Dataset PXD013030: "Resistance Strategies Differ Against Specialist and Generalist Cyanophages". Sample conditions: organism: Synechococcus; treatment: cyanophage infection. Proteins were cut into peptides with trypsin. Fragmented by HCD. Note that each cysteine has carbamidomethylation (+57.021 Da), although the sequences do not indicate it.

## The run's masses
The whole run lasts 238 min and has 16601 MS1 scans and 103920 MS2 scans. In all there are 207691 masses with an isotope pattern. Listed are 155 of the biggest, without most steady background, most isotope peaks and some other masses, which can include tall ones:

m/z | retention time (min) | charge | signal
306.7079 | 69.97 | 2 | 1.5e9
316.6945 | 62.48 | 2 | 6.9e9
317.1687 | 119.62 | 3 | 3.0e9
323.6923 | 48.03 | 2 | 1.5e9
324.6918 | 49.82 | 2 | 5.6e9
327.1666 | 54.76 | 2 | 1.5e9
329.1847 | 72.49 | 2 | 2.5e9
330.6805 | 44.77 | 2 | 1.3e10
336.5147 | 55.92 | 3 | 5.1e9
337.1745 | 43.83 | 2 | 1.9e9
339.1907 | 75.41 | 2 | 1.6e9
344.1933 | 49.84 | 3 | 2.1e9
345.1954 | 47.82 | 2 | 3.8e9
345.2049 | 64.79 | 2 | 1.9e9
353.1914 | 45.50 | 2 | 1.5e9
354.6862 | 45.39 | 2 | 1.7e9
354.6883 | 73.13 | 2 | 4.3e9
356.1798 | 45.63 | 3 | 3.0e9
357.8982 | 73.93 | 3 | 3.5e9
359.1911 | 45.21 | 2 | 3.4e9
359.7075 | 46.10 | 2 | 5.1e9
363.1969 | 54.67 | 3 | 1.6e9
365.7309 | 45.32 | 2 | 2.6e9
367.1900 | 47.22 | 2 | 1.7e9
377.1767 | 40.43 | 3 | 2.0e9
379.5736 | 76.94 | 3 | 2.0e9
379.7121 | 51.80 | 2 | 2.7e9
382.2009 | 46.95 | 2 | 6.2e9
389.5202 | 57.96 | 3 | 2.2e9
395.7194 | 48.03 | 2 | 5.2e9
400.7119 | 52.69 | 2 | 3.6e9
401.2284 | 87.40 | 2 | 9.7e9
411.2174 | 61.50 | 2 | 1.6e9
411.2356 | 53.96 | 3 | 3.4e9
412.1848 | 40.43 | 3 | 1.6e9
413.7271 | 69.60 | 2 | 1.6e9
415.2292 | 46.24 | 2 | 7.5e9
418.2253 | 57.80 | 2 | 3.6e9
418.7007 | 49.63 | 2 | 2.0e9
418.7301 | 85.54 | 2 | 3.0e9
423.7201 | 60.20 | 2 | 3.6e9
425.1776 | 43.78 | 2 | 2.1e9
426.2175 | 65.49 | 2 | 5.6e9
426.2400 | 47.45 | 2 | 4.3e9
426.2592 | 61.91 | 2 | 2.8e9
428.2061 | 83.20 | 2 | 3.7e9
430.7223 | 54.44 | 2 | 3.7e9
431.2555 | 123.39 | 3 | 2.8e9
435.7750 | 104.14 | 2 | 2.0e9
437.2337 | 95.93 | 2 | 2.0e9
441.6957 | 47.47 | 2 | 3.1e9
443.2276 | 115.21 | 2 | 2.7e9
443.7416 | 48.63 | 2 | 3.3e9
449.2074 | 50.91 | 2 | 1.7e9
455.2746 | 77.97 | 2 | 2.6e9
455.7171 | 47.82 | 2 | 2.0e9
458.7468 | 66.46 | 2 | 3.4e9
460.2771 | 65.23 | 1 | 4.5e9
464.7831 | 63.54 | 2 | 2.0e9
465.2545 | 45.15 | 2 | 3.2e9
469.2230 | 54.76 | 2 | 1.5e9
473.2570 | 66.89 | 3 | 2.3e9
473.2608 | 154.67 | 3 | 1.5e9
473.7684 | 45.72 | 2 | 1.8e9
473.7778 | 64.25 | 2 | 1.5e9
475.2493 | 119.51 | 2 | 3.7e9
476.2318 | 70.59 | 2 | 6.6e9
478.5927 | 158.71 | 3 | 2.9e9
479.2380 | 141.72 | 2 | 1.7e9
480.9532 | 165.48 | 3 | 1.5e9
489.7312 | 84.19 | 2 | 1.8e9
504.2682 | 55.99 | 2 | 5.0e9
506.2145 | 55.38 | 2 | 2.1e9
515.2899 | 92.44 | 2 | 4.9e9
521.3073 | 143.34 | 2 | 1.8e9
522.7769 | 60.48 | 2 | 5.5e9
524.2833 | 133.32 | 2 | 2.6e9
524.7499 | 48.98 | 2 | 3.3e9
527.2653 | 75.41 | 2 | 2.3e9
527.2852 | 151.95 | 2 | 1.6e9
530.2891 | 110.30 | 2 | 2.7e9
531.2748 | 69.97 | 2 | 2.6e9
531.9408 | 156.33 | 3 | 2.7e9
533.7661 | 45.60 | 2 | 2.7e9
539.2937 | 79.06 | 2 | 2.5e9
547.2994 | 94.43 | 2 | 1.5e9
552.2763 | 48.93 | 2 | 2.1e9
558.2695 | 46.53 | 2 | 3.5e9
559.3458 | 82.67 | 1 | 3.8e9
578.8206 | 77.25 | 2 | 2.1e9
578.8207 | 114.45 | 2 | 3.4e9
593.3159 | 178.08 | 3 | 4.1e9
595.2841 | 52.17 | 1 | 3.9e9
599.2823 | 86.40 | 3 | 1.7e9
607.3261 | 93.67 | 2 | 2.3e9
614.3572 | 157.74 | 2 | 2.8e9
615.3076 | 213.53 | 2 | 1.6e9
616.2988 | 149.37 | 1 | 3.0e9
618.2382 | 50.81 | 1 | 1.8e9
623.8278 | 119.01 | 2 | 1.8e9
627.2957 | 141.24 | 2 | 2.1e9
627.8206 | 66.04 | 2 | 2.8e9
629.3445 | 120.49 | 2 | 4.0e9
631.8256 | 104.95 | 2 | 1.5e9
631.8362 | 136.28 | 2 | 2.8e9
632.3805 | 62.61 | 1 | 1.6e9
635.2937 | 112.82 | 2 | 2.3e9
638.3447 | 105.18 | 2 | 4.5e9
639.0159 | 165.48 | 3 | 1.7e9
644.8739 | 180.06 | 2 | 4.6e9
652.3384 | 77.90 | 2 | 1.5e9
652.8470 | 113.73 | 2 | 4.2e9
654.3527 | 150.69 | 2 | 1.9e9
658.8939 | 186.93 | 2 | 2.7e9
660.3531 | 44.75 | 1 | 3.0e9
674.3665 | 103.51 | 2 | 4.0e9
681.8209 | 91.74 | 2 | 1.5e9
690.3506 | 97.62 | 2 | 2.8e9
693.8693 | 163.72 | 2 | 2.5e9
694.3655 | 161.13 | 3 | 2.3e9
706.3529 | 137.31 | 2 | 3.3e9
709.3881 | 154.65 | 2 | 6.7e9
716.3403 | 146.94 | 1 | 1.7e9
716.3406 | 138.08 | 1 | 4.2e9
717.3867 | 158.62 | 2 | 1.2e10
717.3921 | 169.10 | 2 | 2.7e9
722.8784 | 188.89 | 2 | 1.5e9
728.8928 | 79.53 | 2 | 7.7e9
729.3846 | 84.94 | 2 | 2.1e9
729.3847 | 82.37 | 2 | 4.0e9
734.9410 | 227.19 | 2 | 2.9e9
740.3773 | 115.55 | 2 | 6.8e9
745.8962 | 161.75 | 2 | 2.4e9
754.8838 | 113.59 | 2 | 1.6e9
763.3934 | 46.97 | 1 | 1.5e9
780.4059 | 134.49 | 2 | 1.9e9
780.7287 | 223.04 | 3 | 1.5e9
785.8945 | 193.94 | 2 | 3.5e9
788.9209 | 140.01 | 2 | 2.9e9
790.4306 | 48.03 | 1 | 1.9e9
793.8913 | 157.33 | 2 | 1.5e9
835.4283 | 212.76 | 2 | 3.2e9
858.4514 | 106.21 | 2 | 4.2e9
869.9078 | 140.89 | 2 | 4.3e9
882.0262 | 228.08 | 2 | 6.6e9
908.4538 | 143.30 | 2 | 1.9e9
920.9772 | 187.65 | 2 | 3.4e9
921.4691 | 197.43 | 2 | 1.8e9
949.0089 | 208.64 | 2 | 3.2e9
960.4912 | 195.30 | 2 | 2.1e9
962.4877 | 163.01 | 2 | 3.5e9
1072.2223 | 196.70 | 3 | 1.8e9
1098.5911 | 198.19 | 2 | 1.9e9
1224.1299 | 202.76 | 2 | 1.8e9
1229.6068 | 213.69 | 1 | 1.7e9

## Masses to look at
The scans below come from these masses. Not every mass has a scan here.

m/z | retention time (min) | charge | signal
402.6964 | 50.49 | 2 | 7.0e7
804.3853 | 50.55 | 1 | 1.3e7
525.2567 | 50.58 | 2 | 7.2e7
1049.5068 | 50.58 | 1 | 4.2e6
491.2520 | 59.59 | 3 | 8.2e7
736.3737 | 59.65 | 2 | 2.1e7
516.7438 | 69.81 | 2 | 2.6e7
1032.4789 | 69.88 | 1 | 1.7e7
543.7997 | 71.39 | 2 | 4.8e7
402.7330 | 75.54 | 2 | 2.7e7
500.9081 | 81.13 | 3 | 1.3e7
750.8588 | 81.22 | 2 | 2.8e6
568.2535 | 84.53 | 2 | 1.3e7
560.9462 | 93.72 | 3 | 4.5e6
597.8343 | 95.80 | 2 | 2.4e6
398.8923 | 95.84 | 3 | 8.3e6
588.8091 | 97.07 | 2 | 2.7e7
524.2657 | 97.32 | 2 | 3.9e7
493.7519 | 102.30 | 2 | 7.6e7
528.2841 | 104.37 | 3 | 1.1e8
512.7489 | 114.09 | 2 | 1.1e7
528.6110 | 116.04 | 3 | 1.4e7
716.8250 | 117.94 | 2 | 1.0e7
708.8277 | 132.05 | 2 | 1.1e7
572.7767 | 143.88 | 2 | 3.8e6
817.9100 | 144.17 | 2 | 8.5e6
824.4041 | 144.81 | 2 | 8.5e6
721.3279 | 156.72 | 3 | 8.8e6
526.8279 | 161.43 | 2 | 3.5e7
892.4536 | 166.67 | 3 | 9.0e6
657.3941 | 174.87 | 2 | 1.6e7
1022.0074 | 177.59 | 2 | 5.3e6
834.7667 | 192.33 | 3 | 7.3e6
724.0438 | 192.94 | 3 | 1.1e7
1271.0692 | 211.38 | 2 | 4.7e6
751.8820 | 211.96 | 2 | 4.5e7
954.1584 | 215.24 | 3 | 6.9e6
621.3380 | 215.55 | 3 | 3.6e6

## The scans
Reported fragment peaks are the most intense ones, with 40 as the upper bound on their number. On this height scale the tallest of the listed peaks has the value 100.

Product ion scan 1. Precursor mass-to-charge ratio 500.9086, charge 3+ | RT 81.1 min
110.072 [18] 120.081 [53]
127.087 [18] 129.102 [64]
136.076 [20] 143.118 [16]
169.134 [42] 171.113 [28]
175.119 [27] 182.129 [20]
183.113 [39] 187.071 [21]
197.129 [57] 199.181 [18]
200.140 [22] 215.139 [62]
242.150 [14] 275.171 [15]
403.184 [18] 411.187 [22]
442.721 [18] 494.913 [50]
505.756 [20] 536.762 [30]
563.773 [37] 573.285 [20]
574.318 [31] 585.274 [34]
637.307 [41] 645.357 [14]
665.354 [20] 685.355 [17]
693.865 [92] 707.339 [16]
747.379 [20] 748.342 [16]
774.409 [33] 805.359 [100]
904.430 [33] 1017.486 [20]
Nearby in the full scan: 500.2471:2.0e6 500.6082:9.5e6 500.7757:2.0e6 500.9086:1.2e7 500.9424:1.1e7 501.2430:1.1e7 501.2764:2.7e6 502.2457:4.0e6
Interpretation: ELADAPVGYSGHER
Certainty: 90%
Annotated peaks:
175.119	y_1
585.274	y_5
748.342	y_6
805.359	y_7
403.184	y_7++
904.430	y_8
536.762	y_10++
411.187	b_4-H2O
215.139	a_2
110.072	immonium H
136.076	immonium Y
Probably mixed in: IGALKEDQAGLEQK/3 at m/z 500.61, with b_2 171.113, b_3 242.150, y_2 275.171, y_5 574.318, y_6 645.357, y_9 1017.486

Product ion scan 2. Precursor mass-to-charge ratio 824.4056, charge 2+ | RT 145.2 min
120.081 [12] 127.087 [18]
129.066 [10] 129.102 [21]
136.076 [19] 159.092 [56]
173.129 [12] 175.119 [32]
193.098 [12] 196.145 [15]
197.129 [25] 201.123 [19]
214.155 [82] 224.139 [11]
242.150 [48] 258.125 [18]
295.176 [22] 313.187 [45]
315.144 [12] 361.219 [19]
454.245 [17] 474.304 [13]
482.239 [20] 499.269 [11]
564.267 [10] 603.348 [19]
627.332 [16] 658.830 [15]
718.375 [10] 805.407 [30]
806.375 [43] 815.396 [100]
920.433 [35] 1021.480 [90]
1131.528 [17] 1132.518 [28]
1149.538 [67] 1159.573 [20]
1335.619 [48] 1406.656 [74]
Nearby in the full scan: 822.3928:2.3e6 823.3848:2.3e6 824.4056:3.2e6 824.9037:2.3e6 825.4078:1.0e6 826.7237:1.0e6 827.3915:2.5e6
Interpretation: QIAWQTDSDELSVR
Certainty: 99%
Annotated peaks:
175.119	y_1
361.219	y_3
474.304	y_4
603.348	y_5
718.375	y_6
805.407	y_7
920.433	y_8
1021.480	y_9
1149.538	y_10
1335.619	y_11
1406.656	y_12
242.150	b_2
313.187	b_3
499.269	b_4
1131.528	y_10-H2O
1132.518	y_10-NH3
224.139	b_2-H2O
295.176	b_3-H2O
482.239	b_4-NH3
214.155	a_2
815.396	parent-H2O++
173.129	internal LS-CO
201.123	internal LS
258.125	internal AW
315.144	internal WQ
159.092	immonium W

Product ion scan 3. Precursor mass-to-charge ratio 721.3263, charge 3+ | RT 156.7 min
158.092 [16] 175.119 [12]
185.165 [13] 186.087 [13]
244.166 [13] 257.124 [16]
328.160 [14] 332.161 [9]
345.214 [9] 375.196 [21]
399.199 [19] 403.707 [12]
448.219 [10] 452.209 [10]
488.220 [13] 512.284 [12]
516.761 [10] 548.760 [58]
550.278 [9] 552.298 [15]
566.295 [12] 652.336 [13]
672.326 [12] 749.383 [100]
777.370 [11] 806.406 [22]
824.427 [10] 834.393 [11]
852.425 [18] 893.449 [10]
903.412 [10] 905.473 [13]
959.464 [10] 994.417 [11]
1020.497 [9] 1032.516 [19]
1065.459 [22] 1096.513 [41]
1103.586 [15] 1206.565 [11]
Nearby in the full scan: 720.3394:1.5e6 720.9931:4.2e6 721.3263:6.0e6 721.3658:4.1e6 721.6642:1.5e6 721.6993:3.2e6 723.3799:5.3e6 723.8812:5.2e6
Interpretation: SGHPGLPMGCAPM[Oxidation]GYALWDK at M+1
Certainty: 85%
Annotated peaks:
448.219	y_3
852.425	y_7
1096.513	y_9
548.760	y_9++
777.370	b_8
834.393	b_9
994.417	b_10
1065.459	b_11
1032.516	y_9-CH4SO
516.761	y_9-CH4SO++

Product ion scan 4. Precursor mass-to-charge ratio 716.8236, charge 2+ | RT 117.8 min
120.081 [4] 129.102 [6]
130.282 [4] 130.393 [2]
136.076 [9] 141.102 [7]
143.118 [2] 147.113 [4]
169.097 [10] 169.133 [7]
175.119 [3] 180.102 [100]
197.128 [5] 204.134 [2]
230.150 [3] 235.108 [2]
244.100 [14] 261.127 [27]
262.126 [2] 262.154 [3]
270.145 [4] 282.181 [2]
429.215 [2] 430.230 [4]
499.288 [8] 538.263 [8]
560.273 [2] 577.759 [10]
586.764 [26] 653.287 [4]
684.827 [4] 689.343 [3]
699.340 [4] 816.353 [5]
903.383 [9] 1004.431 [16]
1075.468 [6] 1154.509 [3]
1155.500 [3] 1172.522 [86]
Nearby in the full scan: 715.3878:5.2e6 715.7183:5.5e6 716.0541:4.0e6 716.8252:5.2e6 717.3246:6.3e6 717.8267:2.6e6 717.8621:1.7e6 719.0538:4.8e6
Interpretation: LM[Oxidation]PATSYDFERS
Certainty: 99%
Annotated peaks:
262.154	y_2
538.263	y_4
653.287	y_5
816.353	y_6
903.383	y_7
1004.431	y_8
1075.468	y_9
1172.522	y_10
586.764	y_10++
261.127	b_2
429.215	b_4
1154.509	y_10-H2O
1155.500	y_10-NH3
577.759	y_10-H2O++
197.128	b_2-CH4SO
684.827	parent-CH4SO++
141.102	internal PA-CO
169.097	internal PA
270.145	internal PAT
120.081	immonium F
136.076	immonium Y

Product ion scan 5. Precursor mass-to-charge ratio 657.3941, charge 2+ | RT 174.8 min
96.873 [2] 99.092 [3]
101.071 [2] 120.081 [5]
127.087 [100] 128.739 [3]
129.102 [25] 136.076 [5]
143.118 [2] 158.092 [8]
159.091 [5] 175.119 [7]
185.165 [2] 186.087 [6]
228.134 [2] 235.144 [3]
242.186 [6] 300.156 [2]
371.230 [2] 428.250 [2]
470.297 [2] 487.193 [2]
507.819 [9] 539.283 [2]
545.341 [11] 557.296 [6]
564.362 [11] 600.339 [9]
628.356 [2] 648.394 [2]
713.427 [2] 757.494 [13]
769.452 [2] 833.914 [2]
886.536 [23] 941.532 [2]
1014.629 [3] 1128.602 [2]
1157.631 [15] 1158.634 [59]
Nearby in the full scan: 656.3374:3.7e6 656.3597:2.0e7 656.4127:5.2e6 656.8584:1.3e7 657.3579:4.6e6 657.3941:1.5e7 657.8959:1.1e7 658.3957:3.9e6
Interpretation: ADLKEVIGTIVR
Certainty: 99%
Annotated peaks:
175.119	y_1
545.341	y_5
757.494	y_7
886.536	y_8
1014.629	y_9
507.819	y_9++
564.362	y_10++
300.156	b_3
428.250	b_4
557.296	b_5
769.452	b_7
158.092	y_1-NH3
539.283	b_5-H2O
648.394	parent-H2O++
371.230	internal LKE
470.297	internal LKEV

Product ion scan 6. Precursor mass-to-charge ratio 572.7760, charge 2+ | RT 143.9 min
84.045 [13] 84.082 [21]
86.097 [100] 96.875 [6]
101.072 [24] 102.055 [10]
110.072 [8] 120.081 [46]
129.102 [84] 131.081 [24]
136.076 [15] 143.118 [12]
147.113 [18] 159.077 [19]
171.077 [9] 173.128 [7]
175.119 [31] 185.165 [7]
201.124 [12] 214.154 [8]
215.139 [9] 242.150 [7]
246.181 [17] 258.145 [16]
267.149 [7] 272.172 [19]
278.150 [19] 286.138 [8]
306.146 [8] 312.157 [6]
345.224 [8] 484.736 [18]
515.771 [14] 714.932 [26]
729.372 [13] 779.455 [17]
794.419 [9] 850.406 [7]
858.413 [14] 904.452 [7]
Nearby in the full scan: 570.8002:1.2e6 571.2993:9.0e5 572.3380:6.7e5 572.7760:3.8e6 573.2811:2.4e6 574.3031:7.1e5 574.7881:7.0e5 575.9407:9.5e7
Interpretation: SAQEFM[Oxidation]IFR
Certainty: 99%
Annotated peaks:
175.119	y_1
729.372	y_5
858.413	y_6
159.077	b_2
794.419	y_6-CH4SO
484.736	y_7-H2O++
131.081	a_2
84.045	immonium E-H2O
86.097	immonium L/I
101.072	immonium Q
102.055	immonium E
120.081	immonium F

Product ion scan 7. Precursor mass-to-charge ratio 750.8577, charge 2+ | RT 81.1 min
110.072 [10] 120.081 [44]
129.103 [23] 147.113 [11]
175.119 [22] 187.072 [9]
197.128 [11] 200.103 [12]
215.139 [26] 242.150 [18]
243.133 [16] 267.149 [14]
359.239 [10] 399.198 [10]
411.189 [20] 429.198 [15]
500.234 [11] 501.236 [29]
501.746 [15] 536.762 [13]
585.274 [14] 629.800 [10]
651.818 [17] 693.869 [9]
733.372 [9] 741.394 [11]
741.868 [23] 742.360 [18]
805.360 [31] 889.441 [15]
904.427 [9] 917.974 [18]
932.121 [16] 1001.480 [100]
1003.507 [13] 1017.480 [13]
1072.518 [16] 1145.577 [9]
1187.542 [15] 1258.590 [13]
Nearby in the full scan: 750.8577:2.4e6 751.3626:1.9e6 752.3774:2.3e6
Same neutral mass as scan 1, at another charge and at about the same time. The peaks in common include that scan's y_1, y_5, y_7, y_8 and y_10++.
Interpretation: ELADAPVGYSGHER
Certainty: 99%
Annotated peaks:
175.119	y_1
585.274	y_5
805.360	y_7
904.427	y_8
1001.480	y_9
1072.518	y_10
536.762	y_10++
1187.542	y_11
1258.590	y_12
629.800	y_12++
243.133	b_2
429.198	b_4
500.234	b_5
411.189	b_4-H2O
215.139	a_2
187.072	internal AD
197.128	internal PV
110.072	immonium H

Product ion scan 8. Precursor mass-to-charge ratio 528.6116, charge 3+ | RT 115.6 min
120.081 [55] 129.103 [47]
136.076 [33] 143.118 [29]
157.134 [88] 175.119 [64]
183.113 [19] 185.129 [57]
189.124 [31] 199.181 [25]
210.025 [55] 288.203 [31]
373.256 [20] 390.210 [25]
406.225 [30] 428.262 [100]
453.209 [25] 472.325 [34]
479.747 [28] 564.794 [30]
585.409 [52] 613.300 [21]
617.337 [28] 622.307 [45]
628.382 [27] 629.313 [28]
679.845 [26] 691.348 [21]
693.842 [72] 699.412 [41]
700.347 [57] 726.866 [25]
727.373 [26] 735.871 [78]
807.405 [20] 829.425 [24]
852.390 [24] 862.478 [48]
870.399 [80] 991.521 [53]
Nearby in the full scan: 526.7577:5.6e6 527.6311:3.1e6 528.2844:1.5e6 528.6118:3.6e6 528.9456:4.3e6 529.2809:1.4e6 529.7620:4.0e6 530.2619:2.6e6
Interpretation: IAGVN[Deamidated]HEYATVPGVR
Certainty: 98%
Annotated peaks:
175.119	y_1
428.262	y_4
628.382	y_6
699.412	y_7
862.478	y_8
991.521	y_9
564.794	y_10++
622.307	y_11++
700.347	y_13++
735.871	y_14++
185.129	b_2
613.300	y_11-H2O++
691.348	y_13-H2O++
726.866	y_14-H2O++
157.134	a_2
136.076	immonium Y
727.373	y_14-H2O++ M+1

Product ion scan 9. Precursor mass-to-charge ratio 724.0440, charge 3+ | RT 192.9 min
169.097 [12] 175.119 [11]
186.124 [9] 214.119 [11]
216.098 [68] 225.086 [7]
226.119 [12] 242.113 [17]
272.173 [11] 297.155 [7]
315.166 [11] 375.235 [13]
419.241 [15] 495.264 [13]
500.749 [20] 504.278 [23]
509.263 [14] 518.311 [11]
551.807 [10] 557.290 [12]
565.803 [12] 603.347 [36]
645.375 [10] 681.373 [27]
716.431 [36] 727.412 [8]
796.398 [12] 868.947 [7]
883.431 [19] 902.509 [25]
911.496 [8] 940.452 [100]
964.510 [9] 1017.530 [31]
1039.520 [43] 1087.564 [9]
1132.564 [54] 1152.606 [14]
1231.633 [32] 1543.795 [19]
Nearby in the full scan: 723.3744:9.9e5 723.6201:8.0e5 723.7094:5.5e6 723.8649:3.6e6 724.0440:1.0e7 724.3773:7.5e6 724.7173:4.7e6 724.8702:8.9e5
Interpretation: FAFLYPTGWTQVQVSNGPR at M+2
Certainty: 25%
Competing matches: AATATAIETALTEYLFQDIK - 10%
The fragments do not clearly separate these candidates.
Annotated peaks (best match):
175.119	y_1
272.173	y_2
315.166	y_6++

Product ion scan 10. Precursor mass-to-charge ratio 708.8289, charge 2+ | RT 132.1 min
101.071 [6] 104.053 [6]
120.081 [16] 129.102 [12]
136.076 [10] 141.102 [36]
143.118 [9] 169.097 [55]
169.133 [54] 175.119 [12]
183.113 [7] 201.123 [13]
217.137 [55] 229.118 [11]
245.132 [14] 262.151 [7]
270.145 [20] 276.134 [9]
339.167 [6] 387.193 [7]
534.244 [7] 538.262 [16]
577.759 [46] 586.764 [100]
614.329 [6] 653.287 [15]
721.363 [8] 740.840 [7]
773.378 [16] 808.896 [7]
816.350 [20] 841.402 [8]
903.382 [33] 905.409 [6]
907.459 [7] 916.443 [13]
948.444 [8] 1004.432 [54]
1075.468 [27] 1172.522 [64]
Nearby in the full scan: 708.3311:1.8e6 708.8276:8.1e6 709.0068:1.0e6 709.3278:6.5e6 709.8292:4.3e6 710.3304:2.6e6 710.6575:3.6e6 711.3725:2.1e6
Compared with scan 4, this peptide measures about 15.99 Da lighter. The peaks in common include that scan's y_4, y_5, y_6, y_7, y_8, y_9, y_10 and y_10++. Shifted by that mass: scan 4's b_2 to 245.132.
Interpretation: LMPATSYDFERS
Certainty: 99%
Annotated peaks:
262.151	y_2
538.262	y_4
653.287	y_5
816.350	y_6
903.382	y_7
1004.432	y_8
1075.468	y_9
1172.522	y_10
586.764	y_10++
245.132	b_2
577.759	y_10-H2O++
217.137	a_2
141.102	internal PA-CO
169.097	internal PA
270.145	internal PAT
104.053	immonium M
120.081	immonium F
136.076	immonium Y

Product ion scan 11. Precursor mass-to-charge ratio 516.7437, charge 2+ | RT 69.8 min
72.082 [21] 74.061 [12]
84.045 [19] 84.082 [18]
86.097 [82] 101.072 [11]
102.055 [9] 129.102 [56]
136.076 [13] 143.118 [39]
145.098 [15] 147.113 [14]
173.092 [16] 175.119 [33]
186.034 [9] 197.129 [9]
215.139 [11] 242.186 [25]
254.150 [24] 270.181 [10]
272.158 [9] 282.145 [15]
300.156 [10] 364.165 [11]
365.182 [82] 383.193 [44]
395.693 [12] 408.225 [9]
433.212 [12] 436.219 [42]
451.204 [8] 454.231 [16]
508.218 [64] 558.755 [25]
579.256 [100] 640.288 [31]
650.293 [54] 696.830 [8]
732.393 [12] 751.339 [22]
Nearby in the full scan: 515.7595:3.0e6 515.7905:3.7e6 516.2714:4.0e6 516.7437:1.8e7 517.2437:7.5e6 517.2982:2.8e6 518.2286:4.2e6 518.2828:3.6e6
Interpretation: [Gln->pyro-Glu]-QGITAAGSGCK
Certainty: 99%
Annotated peaks:
147.113	y_1
364.165	y_3
508.218	y_5
579.256	y_6
650.293	y_7
751.339	y_8
282.145	b_3
383.193	b_4
454.231	b_5
129.102	y_1-H2O
365.182	b_4-H2O
436.219	b_5-H2O
84.045	a_1
254.150	a_3
145.098	internal TA-CO
173.092	internal TA
197.129	internal IT-H2O
215.139	internal IT
74.061	immonium T
84.082	immonium K-NH3
86.097	immonium L/I
101.072	immonium Q

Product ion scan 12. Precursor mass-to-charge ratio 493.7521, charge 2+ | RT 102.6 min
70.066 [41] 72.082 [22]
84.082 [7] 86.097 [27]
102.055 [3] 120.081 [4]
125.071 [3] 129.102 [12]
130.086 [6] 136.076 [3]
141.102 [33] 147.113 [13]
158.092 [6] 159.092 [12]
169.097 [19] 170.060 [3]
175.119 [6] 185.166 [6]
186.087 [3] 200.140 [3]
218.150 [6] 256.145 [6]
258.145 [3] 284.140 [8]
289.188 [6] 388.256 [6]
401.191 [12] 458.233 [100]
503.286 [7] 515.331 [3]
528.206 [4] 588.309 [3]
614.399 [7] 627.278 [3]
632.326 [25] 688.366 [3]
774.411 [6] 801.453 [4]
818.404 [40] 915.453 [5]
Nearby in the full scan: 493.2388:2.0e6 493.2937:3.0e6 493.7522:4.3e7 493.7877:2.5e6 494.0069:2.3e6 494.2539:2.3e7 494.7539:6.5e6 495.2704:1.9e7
Interpretation: APWEDVAAK
Certainty: 99%
Annotated peaks:
147.113	y_1
218.150	y_2
289.188	y_3
388.256	y_4
503.286	y_5
632.326	y_6
818.404	y_7
915.453	y_8
458.233	y_8++
169.097	b_2
129.102	y_1-H2O
130.086	y_1-NH3
200.140	y_2-H2O
401.191	y_7-NH3++
141.102	a_2
256.145	internal PW-CO
284.140	internal PW
528.206	internal PWED
627.278	internal PWEDV
70.066	immonium P
72.082	immonium V
84.082	immonium K-NH3
102.055	immonium E
159.092	immonium W

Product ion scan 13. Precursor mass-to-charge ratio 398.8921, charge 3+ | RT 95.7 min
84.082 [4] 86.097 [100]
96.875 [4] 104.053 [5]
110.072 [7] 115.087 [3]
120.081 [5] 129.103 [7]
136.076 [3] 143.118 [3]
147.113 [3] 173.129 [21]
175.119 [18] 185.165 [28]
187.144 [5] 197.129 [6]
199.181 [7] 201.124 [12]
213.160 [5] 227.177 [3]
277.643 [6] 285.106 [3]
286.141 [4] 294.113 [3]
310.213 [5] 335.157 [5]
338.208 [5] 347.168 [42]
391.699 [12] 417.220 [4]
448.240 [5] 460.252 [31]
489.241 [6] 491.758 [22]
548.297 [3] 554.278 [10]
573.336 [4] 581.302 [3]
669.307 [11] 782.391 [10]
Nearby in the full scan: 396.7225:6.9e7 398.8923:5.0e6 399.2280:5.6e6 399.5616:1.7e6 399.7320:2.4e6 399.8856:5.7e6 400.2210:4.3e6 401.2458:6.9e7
Interpretation: VISLLDHQNR
Certainty: 99%
Annotated peaks:
175.119	y_1
417.220	y_3
554.278	y_4
277.643	y_4++
669.307	y_5
335.157	y_5++
782.391	y_6
391.699	y_6++
448.240	y_7++
491.758	y_8++
548.297	y_9++
213.160	b_2
185.165	a_2
173.129	internal IS-CO
199.181	internal LL-CO
201.124	internal IS
227.177	internal LL
86.097	immonium L/I
110.072	immonium H

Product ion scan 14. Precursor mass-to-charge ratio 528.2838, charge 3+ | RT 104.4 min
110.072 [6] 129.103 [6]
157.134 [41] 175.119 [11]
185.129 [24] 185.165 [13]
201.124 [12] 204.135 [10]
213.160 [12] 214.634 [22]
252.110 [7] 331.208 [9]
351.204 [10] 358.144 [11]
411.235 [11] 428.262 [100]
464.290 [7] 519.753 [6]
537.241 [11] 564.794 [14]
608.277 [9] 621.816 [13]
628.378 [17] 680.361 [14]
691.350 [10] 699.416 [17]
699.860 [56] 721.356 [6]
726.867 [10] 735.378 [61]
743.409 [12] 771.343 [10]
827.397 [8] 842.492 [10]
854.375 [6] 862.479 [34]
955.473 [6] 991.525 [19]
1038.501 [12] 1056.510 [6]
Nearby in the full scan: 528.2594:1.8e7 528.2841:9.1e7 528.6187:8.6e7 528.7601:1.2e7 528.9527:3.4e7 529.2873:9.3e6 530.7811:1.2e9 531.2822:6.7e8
Against scan 8, this peptide measures about 0.98 Da lighter. Recurring here: scan 8's b_2, y_1, y_4, y_6, y_7, y_8, y_9 and y_10++. Moved by the same mass, divided by the ion's charge: that scan's y_11++ to 621.816, y_13++ to 699.860, y_14++ to 735.378.
Interpretation: IAGVNHEYATVPGVR
Certainty: 99%
Annotated peaks:
175.119	y_1
331.208	y_3
428.262	y_4
214.634	y_4++
628.378	y_6
699.416	y_7
862.479	y_8
991.525	y_9
564.794	y_10++
621.816	y_11++
699.860	y_13++
735.378	y_14++
185.129	b_2
721.356	b_7
1056.510	b_10
411.235	y_4-NH3
691.350	y_13-NH3++
726.867	y_14-NH3++
1038.501	b_10-H2O
519.753	b_10-H2O++
157.134	a_2
201.124	internal TV
252.110	internal NH
110.072	immonium H
Probably mixed in: EVM[Oxidation]SELFGK/2 at m/z 528.26, with y_2 204.135, y_3 351.204, y_4 464.290, y_6 680.361, y_7 827.397

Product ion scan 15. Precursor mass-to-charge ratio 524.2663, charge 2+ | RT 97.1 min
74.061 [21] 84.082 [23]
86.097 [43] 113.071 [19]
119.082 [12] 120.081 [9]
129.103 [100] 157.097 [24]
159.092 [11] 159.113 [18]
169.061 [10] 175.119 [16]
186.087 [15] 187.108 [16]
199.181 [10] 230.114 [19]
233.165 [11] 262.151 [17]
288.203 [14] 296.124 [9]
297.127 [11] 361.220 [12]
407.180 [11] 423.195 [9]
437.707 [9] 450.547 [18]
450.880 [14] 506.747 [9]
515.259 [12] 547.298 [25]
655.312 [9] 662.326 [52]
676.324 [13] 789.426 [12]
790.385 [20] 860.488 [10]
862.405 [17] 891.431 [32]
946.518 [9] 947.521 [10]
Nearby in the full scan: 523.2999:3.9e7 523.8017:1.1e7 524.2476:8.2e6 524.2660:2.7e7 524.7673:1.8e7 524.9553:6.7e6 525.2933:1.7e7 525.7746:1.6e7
Interpretation: GVTQDWVSR
Certainty: 99%
Annotated peaks:
175.119	y_1
262.151	y_2
361.220	y_3
547.298	y_4
662.326	y_5
790.385	y_6
891.431	y_7
157.097	b_2
437.707	y_7-NH3++
129.103	a_2
515.259	parent-H2O++
159.113	internal VS-CO
187.108	internal VS
230.114	internal TQ
74.061	immonium T
159.092	immonium W

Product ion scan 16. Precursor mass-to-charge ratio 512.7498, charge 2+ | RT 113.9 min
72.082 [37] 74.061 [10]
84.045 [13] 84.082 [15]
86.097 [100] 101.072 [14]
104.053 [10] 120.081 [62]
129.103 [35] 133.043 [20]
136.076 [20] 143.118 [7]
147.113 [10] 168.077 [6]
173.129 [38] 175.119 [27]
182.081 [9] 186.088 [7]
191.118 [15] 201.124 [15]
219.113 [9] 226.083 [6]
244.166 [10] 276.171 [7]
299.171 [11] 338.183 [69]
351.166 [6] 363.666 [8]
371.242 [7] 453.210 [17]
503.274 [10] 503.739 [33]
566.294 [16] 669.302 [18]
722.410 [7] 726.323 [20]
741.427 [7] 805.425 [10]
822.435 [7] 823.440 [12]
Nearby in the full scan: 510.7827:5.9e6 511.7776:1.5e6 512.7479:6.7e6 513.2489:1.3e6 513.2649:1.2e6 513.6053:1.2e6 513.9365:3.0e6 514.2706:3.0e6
Interpretation: QGLCLDYR
Certainty: 99%
Annotated peaks:
175.119	y_1
338.183	y_2
453.210	y_3
566.294	y_4
726.323	y_5
363.666	y_5++
186.088	b_2
299.171	b_3
168.077	b_2-H2O
669.302	b_6-H2O
101.072	a_1
503.739	parent-H2O++
84.045	immonium Q-NH3
86.097	immonium L/I
133.043	immonium C(cam)
136.076	immonium Y

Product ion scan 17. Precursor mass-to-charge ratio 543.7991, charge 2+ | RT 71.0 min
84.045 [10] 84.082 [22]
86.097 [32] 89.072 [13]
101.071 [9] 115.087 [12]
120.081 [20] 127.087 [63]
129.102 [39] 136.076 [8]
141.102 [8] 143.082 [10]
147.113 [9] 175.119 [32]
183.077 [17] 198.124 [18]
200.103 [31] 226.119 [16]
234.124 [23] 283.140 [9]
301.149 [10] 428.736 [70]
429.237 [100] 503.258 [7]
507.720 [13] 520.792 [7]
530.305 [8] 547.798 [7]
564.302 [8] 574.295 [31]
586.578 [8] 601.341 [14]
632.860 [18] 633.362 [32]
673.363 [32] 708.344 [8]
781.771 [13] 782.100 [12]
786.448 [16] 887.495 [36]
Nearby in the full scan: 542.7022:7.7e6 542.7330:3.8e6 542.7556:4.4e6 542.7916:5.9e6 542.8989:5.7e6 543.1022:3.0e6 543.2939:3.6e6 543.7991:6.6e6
Interpretation: AQTLVAQAER
Certainty: 99%
Annotated peaks:
175.119	y_1
503.258	y_4
574.295	y_5
673.363	y_6
786.448	y_7
887.495	y_8
200.103	b_2
301.149	b_3
183.077	b_2-NH3
283.140	b_3-H2O
84.045	immonium E-H2O
86.097	immonium L/I
101.071	immonium Q

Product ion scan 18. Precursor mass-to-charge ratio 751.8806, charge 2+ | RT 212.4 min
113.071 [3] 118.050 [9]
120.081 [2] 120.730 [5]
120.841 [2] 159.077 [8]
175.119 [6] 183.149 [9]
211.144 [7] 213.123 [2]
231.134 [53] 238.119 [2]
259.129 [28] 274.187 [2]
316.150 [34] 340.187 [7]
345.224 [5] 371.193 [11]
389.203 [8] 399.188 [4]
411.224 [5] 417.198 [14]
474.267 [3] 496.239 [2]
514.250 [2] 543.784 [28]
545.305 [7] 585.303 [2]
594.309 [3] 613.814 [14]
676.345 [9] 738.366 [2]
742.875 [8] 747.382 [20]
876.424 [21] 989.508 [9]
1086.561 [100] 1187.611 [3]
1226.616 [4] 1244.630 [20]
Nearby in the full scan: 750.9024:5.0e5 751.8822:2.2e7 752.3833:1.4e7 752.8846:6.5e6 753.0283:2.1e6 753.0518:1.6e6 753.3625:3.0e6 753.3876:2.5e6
Interpretation: unidentified

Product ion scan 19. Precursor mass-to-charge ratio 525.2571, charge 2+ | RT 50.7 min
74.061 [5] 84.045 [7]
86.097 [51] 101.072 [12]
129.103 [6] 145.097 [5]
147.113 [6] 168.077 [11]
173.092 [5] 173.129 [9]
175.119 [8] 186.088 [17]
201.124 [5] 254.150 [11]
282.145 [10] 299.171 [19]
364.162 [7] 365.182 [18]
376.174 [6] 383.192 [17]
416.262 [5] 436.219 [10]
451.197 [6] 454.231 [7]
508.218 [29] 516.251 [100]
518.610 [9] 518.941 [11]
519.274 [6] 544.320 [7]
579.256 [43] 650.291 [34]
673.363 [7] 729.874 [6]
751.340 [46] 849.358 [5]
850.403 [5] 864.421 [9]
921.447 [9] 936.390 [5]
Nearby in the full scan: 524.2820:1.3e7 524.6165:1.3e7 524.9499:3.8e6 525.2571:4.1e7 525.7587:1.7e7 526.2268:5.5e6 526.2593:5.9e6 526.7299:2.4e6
Compared with scan 11, this peptide measures about 17.03 Da heavier. Recurring here: that scan's y_1, y_3, y_5, y_6, y_7 and y_8. Shifted by that mass: scan 11's b_3 to 299.171.
Interpretation: QGITAAGSGCK
Certainty: 99%
Annotated peaks:
147.113	y_1
364.162	y_3
451.197	y_4
508.218	y_5
579.256	y_6
650.291	y_7
751.340	y_8
376.174	y_8++
864.421	y_9
921.447	y_10
186.088	b_2
299.171	b_3
129.103	y_1-H2O
168.077	b_2-H2O
282.145	b_3-NH3
383.192	b_4-NH3
454.231	b_5-NH3
101.072	a_1
516.251	parent-H2O++
145.097	internal TA-CO
173.092	internal TA
74.061	immonium T
84.045	immonium Q-NH3
86.097	immonium L/I

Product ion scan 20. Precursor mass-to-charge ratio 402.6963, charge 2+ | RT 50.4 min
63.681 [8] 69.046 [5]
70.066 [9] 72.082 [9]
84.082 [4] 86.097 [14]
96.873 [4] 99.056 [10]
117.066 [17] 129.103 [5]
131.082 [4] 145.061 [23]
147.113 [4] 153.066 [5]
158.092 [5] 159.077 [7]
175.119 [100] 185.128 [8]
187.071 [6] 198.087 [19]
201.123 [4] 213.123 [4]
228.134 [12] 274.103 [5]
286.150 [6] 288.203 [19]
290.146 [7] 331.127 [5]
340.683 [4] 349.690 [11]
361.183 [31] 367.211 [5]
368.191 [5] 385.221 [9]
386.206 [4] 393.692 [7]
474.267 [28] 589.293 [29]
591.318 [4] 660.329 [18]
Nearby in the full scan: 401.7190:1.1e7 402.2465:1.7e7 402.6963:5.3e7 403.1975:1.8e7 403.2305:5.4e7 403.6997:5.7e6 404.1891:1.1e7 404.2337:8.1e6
Interpretation: GSADLADR
Certainty: 99%
Annotated peaks:
175.119	y_1
290.146	y_2
361.183	y_3
474.267	y_4
589.293	y_5
660.329	y_6
145.061	b_2
331.127	b_4
158.092	y_1-NH3
198.087	b_3-H2O
117.066	a_2
393.692	parent-H2O++
131.082	internal SA-CO
159.077	internal SA
185.128	internal LA
187.071	internal AD
274.103	internal SAD
86.097	immonium L/I

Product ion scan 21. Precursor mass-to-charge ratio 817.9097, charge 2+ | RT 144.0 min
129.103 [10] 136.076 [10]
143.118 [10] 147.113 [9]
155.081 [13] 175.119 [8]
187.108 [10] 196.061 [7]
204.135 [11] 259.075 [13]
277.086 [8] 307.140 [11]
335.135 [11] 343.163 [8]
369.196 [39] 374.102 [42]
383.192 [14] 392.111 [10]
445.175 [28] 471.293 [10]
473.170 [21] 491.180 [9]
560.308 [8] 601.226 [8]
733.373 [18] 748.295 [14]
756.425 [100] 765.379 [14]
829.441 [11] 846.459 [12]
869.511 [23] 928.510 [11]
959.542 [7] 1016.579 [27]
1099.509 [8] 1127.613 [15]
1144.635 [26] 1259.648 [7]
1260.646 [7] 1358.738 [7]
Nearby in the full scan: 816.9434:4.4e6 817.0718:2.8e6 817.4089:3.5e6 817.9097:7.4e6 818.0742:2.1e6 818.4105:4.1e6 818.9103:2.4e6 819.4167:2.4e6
Interpretation: EM[Oxidation]DVQFIPVEQGVK
Certainty: 98%
Annotated peaks:
147.113	y_1
560.308	y_5
756.425	y_7
869.511	y_8
1016.579	y_9
1144.635	y_10
1358.738	y_12
277.086	b_2
392.111	b_3
491.180	b_4
129.103	y_1-H2O
1127.613	y_10-NH3
259.075	b_2-H2O
374.102	b_3-H2O
473.170	b_4-H2O
601.226	b_5-H2O
748.295	b_6-H2O
343.163	internal DVQ

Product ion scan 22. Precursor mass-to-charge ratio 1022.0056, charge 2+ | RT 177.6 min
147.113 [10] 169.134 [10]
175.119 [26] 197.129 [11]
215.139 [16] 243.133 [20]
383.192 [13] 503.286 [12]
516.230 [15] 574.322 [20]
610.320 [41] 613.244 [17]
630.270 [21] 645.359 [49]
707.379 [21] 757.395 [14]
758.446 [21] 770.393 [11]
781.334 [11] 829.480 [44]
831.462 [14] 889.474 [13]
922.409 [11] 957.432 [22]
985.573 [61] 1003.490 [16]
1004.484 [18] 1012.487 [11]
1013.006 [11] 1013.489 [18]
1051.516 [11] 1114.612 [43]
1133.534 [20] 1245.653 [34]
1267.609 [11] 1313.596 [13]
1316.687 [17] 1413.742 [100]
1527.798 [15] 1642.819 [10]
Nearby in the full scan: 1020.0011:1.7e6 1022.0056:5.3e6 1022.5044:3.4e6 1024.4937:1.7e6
Interpretation: LESADNPAMEGVAIAAEQVK
Certainty: 99%
Annotated peaks:
147.113	y_1
503.286	y_4
574.322	y_5
645.359	y_6
758.446	y_7
829.480	y_8
985.573	y_10
1114.612	y_11
1245.653	y_12
1316.687	y_13
1413.742	y_14
707.379	y_14++
1527.798	y_15
1642.819	y_16
243.133	b_2
516.230	b_5
630.270	b_6
383.192	b_4-H2O
613.244	b_6-NH3
781.334	b_8-NH3
215.139	a_2
1013.006	parent-H2O++
1013.489	parent-NH3++

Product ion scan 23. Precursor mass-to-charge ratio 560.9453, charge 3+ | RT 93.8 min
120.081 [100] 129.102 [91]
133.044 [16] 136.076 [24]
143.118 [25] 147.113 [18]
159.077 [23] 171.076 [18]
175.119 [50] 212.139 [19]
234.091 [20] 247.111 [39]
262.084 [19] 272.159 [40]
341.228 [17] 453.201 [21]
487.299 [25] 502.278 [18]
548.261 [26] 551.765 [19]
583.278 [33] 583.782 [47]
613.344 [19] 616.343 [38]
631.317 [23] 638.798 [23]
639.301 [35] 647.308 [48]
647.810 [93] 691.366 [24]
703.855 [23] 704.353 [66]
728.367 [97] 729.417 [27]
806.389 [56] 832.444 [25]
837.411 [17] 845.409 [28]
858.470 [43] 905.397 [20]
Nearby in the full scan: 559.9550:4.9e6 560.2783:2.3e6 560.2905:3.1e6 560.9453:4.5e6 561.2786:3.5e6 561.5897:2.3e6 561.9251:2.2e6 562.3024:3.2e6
Interpretation: RIATGNDFDESTGGLK
Certainty: 90%
Annotated peaks:
147.113	y_1
691.366	y_7
806.389	y_8
341.228	b_3
613.344	b_6
728.367	b_7
129.102	y_1-H2O
120.081	immonium F

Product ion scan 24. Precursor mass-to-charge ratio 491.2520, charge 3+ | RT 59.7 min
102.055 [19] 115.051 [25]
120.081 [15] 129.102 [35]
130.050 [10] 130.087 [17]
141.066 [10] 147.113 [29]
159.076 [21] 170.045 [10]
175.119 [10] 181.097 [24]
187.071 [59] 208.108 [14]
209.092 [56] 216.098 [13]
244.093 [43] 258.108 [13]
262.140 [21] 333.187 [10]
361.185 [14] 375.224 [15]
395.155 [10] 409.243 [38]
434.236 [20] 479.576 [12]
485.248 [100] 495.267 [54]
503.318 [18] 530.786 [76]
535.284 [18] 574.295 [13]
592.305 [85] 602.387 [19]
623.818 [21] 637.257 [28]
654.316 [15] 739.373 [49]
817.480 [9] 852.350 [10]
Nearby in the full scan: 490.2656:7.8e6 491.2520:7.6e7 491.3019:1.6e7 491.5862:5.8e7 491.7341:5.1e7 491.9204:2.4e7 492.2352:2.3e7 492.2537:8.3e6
Interpretation: QPGEAGDSQVKIDK
Certainty: 99%
Annotated peaks:
147.113	y_1
262.140	y_2
375.224	y_3
503.318	y_4
602.387	y_5
817.480	y_7
409.243	y_7++
495.267	y_9++
530.786	y_10++
623.818	y_12++
129.102	y_1-H2O
130.087	y_1-NH3
208.108	b_2-H2O
209.092	b_2-NH3
395.155	b_4-NH3
637.257	b_7-H2O
852.350	b_9-H2O
654.316	b_13-H2O++
485.248	parent-H2O+++
159.076	internal GE-CO
187.071	internal GE
216.098	internal SQ
258.108	internal GEA
102.055	immonium E
Probably mixed in: GGEFGTTTGR/2 at m/z 491.73, with b_2 115.051, y_1 175.119, b_3 244.093, y_3 333.187, y_4 434.236, y_5 535.284, y_6 592.305, y_7 739.373

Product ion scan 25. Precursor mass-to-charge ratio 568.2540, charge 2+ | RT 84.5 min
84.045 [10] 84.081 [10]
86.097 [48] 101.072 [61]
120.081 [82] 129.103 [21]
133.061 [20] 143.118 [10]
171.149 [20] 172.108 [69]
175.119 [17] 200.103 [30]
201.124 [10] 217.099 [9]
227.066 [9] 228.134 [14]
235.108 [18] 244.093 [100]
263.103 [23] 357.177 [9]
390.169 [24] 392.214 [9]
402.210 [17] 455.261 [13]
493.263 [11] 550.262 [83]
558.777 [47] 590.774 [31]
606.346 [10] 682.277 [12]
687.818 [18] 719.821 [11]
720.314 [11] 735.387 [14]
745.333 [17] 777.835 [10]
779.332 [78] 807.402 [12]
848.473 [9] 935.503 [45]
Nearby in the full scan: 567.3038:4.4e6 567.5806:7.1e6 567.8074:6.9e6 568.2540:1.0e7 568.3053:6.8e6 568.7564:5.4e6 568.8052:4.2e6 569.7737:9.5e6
Interpretation: DQLPN[Deamidated]DNYR
Certainty: 75%
Competing matches: DQLPNDN[Deamidated]YR - 15%
The fragments leave the site open.
Annotated peaks (best match):
175.119	y_1
682.277	y_5
779.332	y_6
390.169	y_6++
244.093	b_2
357.177	b_3
227.066	b_2-NH3
84.045	immonium Q-NH3
86.097	immonium L/I
101.072	immonium Q

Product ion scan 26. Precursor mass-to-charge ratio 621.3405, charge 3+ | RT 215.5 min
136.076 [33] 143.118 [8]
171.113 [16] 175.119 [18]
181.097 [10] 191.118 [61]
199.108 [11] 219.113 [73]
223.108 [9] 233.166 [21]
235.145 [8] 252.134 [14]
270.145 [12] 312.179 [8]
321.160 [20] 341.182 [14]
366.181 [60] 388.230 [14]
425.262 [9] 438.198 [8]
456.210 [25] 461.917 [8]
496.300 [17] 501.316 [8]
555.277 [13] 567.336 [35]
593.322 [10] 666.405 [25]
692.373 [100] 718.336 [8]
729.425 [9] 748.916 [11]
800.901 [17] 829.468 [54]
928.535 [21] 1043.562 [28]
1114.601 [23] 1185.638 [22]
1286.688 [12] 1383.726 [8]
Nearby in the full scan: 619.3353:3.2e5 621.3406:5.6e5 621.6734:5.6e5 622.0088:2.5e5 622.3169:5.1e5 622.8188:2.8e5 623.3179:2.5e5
Interpretation: AFFLPTAADVYVAALHR
Certainty: 99%
Annotated peaks:
175.119	y_1
312.179	y_2
425.262	y_3
496.300	y_4
567.336	y_5
666.405	y_6
829.468	y_7
928.535	y_8
1043.562	y_9
1114.601	y_10
1185.638	y_11
593.322	y_11++
1286.688	y_12
692.373	y_13++
748.916	y_14++
219.113	b_2
366.181	b_3
191.118	a_2
143.118	internal VA-CO
171.113	internal VA
181.097	internal PT-H2O
199.108	internal PT
252.134	internal PTA-H2O
270.145	internal PTA
341.182	internal PTAA
456.210	internal PTAAD
555.277	internal PTAADV
136.076	immonium Y

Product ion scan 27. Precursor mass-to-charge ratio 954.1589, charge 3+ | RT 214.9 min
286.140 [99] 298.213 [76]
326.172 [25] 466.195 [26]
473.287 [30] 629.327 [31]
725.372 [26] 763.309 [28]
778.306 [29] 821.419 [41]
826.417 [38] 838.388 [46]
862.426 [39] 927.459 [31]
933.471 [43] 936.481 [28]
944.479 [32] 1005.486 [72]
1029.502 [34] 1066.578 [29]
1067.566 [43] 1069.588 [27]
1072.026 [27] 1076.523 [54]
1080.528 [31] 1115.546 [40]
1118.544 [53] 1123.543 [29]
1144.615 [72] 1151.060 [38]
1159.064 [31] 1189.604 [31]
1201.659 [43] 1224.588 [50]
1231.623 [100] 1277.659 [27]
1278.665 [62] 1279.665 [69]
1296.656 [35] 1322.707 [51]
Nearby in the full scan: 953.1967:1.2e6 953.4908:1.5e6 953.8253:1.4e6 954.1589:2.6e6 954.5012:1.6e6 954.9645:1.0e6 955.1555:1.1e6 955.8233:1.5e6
Interpretation: LALLM[Oxidation]ASSGLASSEAMELLQTHDGQLR at M+2
Certainty: 70%
Competing matches: LALLMASSGLASSEAM[Oxidation]ELLQTHDGQLR at M+2 - 15%
The fragments leave the site open.
Annotated peaks (best match):
473.287	y_4
725.372	y_6
826.417	y_7
1067.566	y_9
1072.026	y_20++
1115.546	y_21++
1151.060	y_22++
1224.588	y_23++
298.213	b_3
286.140	y_5-NH3++
936.481	y_8-H2O

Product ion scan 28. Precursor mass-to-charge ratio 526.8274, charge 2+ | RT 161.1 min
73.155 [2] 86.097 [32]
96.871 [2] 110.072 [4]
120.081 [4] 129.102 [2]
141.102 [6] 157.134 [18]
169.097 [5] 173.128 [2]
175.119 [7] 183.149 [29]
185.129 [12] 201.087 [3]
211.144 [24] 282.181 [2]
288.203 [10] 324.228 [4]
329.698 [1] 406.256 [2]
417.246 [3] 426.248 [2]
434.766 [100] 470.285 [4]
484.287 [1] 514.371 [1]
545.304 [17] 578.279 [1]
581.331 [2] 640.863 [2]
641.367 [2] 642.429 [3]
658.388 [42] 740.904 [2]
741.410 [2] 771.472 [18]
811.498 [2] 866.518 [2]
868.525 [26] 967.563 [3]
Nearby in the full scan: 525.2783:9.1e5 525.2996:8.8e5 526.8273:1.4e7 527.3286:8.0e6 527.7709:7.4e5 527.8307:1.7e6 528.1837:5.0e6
Interpretation: LAPLLQELR
Certainty: 99%
Annotated peaks:
175.119	y_1
288.203	y_2
417.246	y_3
545.304	y_4
658.388	y_5
329.698	y_5++
771.472	y_6
868.525	y_7
434.766	y_7++
470.285	y_8++
185.129	b_2
282.181	b_3
641.367	y_5-NH3
426.248	y_7-NH3++
157.134	a_2
141.102	internal AP-CO
169.097	internal AP
183.149	internal PL-CO
211.144	internal PL
324.228	internal PLL
581.331	internal PLLQE
86.097	immonium L/I

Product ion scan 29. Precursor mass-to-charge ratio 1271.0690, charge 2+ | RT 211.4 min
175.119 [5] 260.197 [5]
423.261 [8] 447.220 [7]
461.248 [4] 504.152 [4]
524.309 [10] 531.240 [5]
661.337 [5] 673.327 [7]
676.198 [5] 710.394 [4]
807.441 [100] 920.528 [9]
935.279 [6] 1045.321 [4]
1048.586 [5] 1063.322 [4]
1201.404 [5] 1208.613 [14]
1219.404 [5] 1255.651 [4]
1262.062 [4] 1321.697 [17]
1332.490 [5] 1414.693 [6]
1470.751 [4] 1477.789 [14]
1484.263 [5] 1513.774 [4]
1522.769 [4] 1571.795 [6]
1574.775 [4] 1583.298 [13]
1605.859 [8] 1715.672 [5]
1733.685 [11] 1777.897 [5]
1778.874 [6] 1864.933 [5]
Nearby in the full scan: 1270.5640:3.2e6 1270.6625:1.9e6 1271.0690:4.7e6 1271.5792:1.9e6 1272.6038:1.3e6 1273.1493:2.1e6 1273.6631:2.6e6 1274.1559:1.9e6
Interpretation: GGCGGDGDSGDGAGVLCQIPWTYLK at M+1
Certainty: 99%
Annotated peaks:
260.197	y_2
423.261	y_3
524.309	y_4
710.394	y_5
807.441	y_6
920.528	y_7
1048.586	y_8
1208.613	y_9
1321.697	y_10
1477.789	y_12
1605.859	y_14
1777.897	y_16
1864.933	y_17
504.152	b_6
676.198	b_8
935.279	b_11
1733.685	b_19
1045.321	b_13-H2O
1715.672	b_19-H2O
1262.062	parent-NH3++
661.337	internal PWTYL

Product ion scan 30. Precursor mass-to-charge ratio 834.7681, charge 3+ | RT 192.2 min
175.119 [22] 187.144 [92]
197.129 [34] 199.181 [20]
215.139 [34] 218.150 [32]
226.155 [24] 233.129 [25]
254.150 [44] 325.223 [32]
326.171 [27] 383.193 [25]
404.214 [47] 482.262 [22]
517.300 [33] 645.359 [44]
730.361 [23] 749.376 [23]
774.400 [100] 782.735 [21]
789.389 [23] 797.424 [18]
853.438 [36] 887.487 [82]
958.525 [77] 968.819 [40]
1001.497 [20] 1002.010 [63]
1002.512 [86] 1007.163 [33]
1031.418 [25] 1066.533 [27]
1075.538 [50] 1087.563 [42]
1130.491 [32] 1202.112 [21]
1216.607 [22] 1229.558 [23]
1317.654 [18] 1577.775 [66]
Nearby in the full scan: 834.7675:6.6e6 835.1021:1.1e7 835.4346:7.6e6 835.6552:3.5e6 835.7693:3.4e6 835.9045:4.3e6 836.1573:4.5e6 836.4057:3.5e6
Interpretation: VGPVEW[Oxidation]LKPYTEEALEQLGEAK
Certainty: 75%
Annotated peaks:
218.150	y_2
404.214	y_4
517.300	y_5
645.359	y_6
774.400	y_7
887.487	y_8
958.525	y_9
1087.563	y_10
1216.607	y_11
1317.654	y_12
1577.775	y_14
789.389	y_14++
853.438	y_15++
1075.538	y_18++
782.735	y_20+++
1202.112	y_21++
254.150	b_3
482.262	b_5
797.424	b_7
1002.010	y_17-H2O++
1002.512	y_17-NH3++
1066.533	y_18-H2O++
226.155	a_3
197.129	internal PV
326.171	internal PVE
383.193	internal GPVE

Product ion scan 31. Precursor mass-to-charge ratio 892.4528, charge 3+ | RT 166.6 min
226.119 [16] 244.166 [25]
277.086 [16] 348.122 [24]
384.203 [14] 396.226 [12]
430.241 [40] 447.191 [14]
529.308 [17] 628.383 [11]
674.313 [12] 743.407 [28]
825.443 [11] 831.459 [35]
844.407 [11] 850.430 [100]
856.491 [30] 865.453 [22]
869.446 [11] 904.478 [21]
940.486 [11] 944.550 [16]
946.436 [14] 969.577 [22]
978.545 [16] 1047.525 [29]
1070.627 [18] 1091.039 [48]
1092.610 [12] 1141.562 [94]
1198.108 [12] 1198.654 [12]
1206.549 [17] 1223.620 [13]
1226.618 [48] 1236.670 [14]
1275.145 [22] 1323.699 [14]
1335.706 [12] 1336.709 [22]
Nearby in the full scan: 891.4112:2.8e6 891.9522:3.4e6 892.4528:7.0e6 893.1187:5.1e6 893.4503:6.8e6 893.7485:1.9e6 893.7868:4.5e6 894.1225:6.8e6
Interpretation: VFHPTSSLATACGM[Oxidation]QTLIDVVGPTR at M+1
Certainty: 90%
Annotated peaks:
430.241	y_4
529.308	y_5
628.383	y_6
743.407	y_7
856.491	y_8
969.577	y_9
1070.627	y_10
384.203	b_3
869.446	b_8
940.486	b_9

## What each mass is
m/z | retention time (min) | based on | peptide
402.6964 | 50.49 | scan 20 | GSADLADR
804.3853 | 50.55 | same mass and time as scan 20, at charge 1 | GSADLADR
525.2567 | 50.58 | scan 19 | QGITAAGSGCK
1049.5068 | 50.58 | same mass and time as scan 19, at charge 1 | QGITAAGSGCK
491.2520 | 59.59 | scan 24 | QPGEAGDSQVKIDK
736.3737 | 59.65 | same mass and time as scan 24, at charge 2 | QPGEAGDSQVKIDK
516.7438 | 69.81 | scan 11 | [Gln->pyro-Glu]-QGITAAGSGCK
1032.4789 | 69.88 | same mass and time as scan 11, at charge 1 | [Gln->pyro-Glu]-QGITAAGSGCK
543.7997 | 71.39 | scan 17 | AQTLVAQAER
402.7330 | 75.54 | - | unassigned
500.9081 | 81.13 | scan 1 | ELADAPVGYSGHER
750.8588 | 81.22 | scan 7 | ELADAPVGYSGHER
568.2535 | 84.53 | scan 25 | DQLPN[Deamidated]DNYR (site uncertain)
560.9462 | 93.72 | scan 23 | RIATGNDFDESTGGLK
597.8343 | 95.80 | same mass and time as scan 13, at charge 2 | VISLLDHQNR
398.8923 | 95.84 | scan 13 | VISLLDHQNR
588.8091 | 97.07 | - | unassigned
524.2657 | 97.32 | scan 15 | GVTQDWVSR
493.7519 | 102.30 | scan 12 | APWEDVAAK
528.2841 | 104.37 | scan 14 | IAGVNHEYATVPGVR
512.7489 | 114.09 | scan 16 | QGLCLDYR
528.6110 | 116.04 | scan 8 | IAGVN[Deamidated]HEYATVPGVR
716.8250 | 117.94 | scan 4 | LM[Oxidation]PATSYDFERS
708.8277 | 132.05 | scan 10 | LMPATSYDFERS
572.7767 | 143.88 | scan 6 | SAQEFM[Oxidation]IFR
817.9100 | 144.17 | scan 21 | EM[Oxidation]DVQFIPVEQGVK
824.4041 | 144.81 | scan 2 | QIAWQTDSDELSVR
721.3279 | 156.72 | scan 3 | SGHPGLPMGCAPM[Oxidation]GYALWDK at M+1
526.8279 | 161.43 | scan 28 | LAPLLQELR
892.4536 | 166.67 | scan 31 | VFHPTSSLATACGM[Oxidation]QTLIDVVGPTR at M+1
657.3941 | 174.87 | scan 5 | ADLKEVIGTIVR
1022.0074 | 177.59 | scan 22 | LESADNPAMEGVAIAAEQVK
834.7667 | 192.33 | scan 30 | VGPVEW[Oxidation]LKPYTEEALEQLGEAK (uncertain)
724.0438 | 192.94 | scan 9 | FAFLYPTGWTQVQVSNGPR at M+2 (only a guess)
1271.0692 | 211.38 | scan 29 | GGCGGDGDSGDGAGVLCQIPWTYLK at M+1
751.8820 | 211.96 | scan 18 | unassigned
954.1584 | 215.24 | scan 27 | LALLM[Oxidation]ASSGLASSEAMELLQTHDGQLR at M+2 (site uncertain)
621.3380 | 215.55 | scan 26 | AFFLPTAADVYVAALHR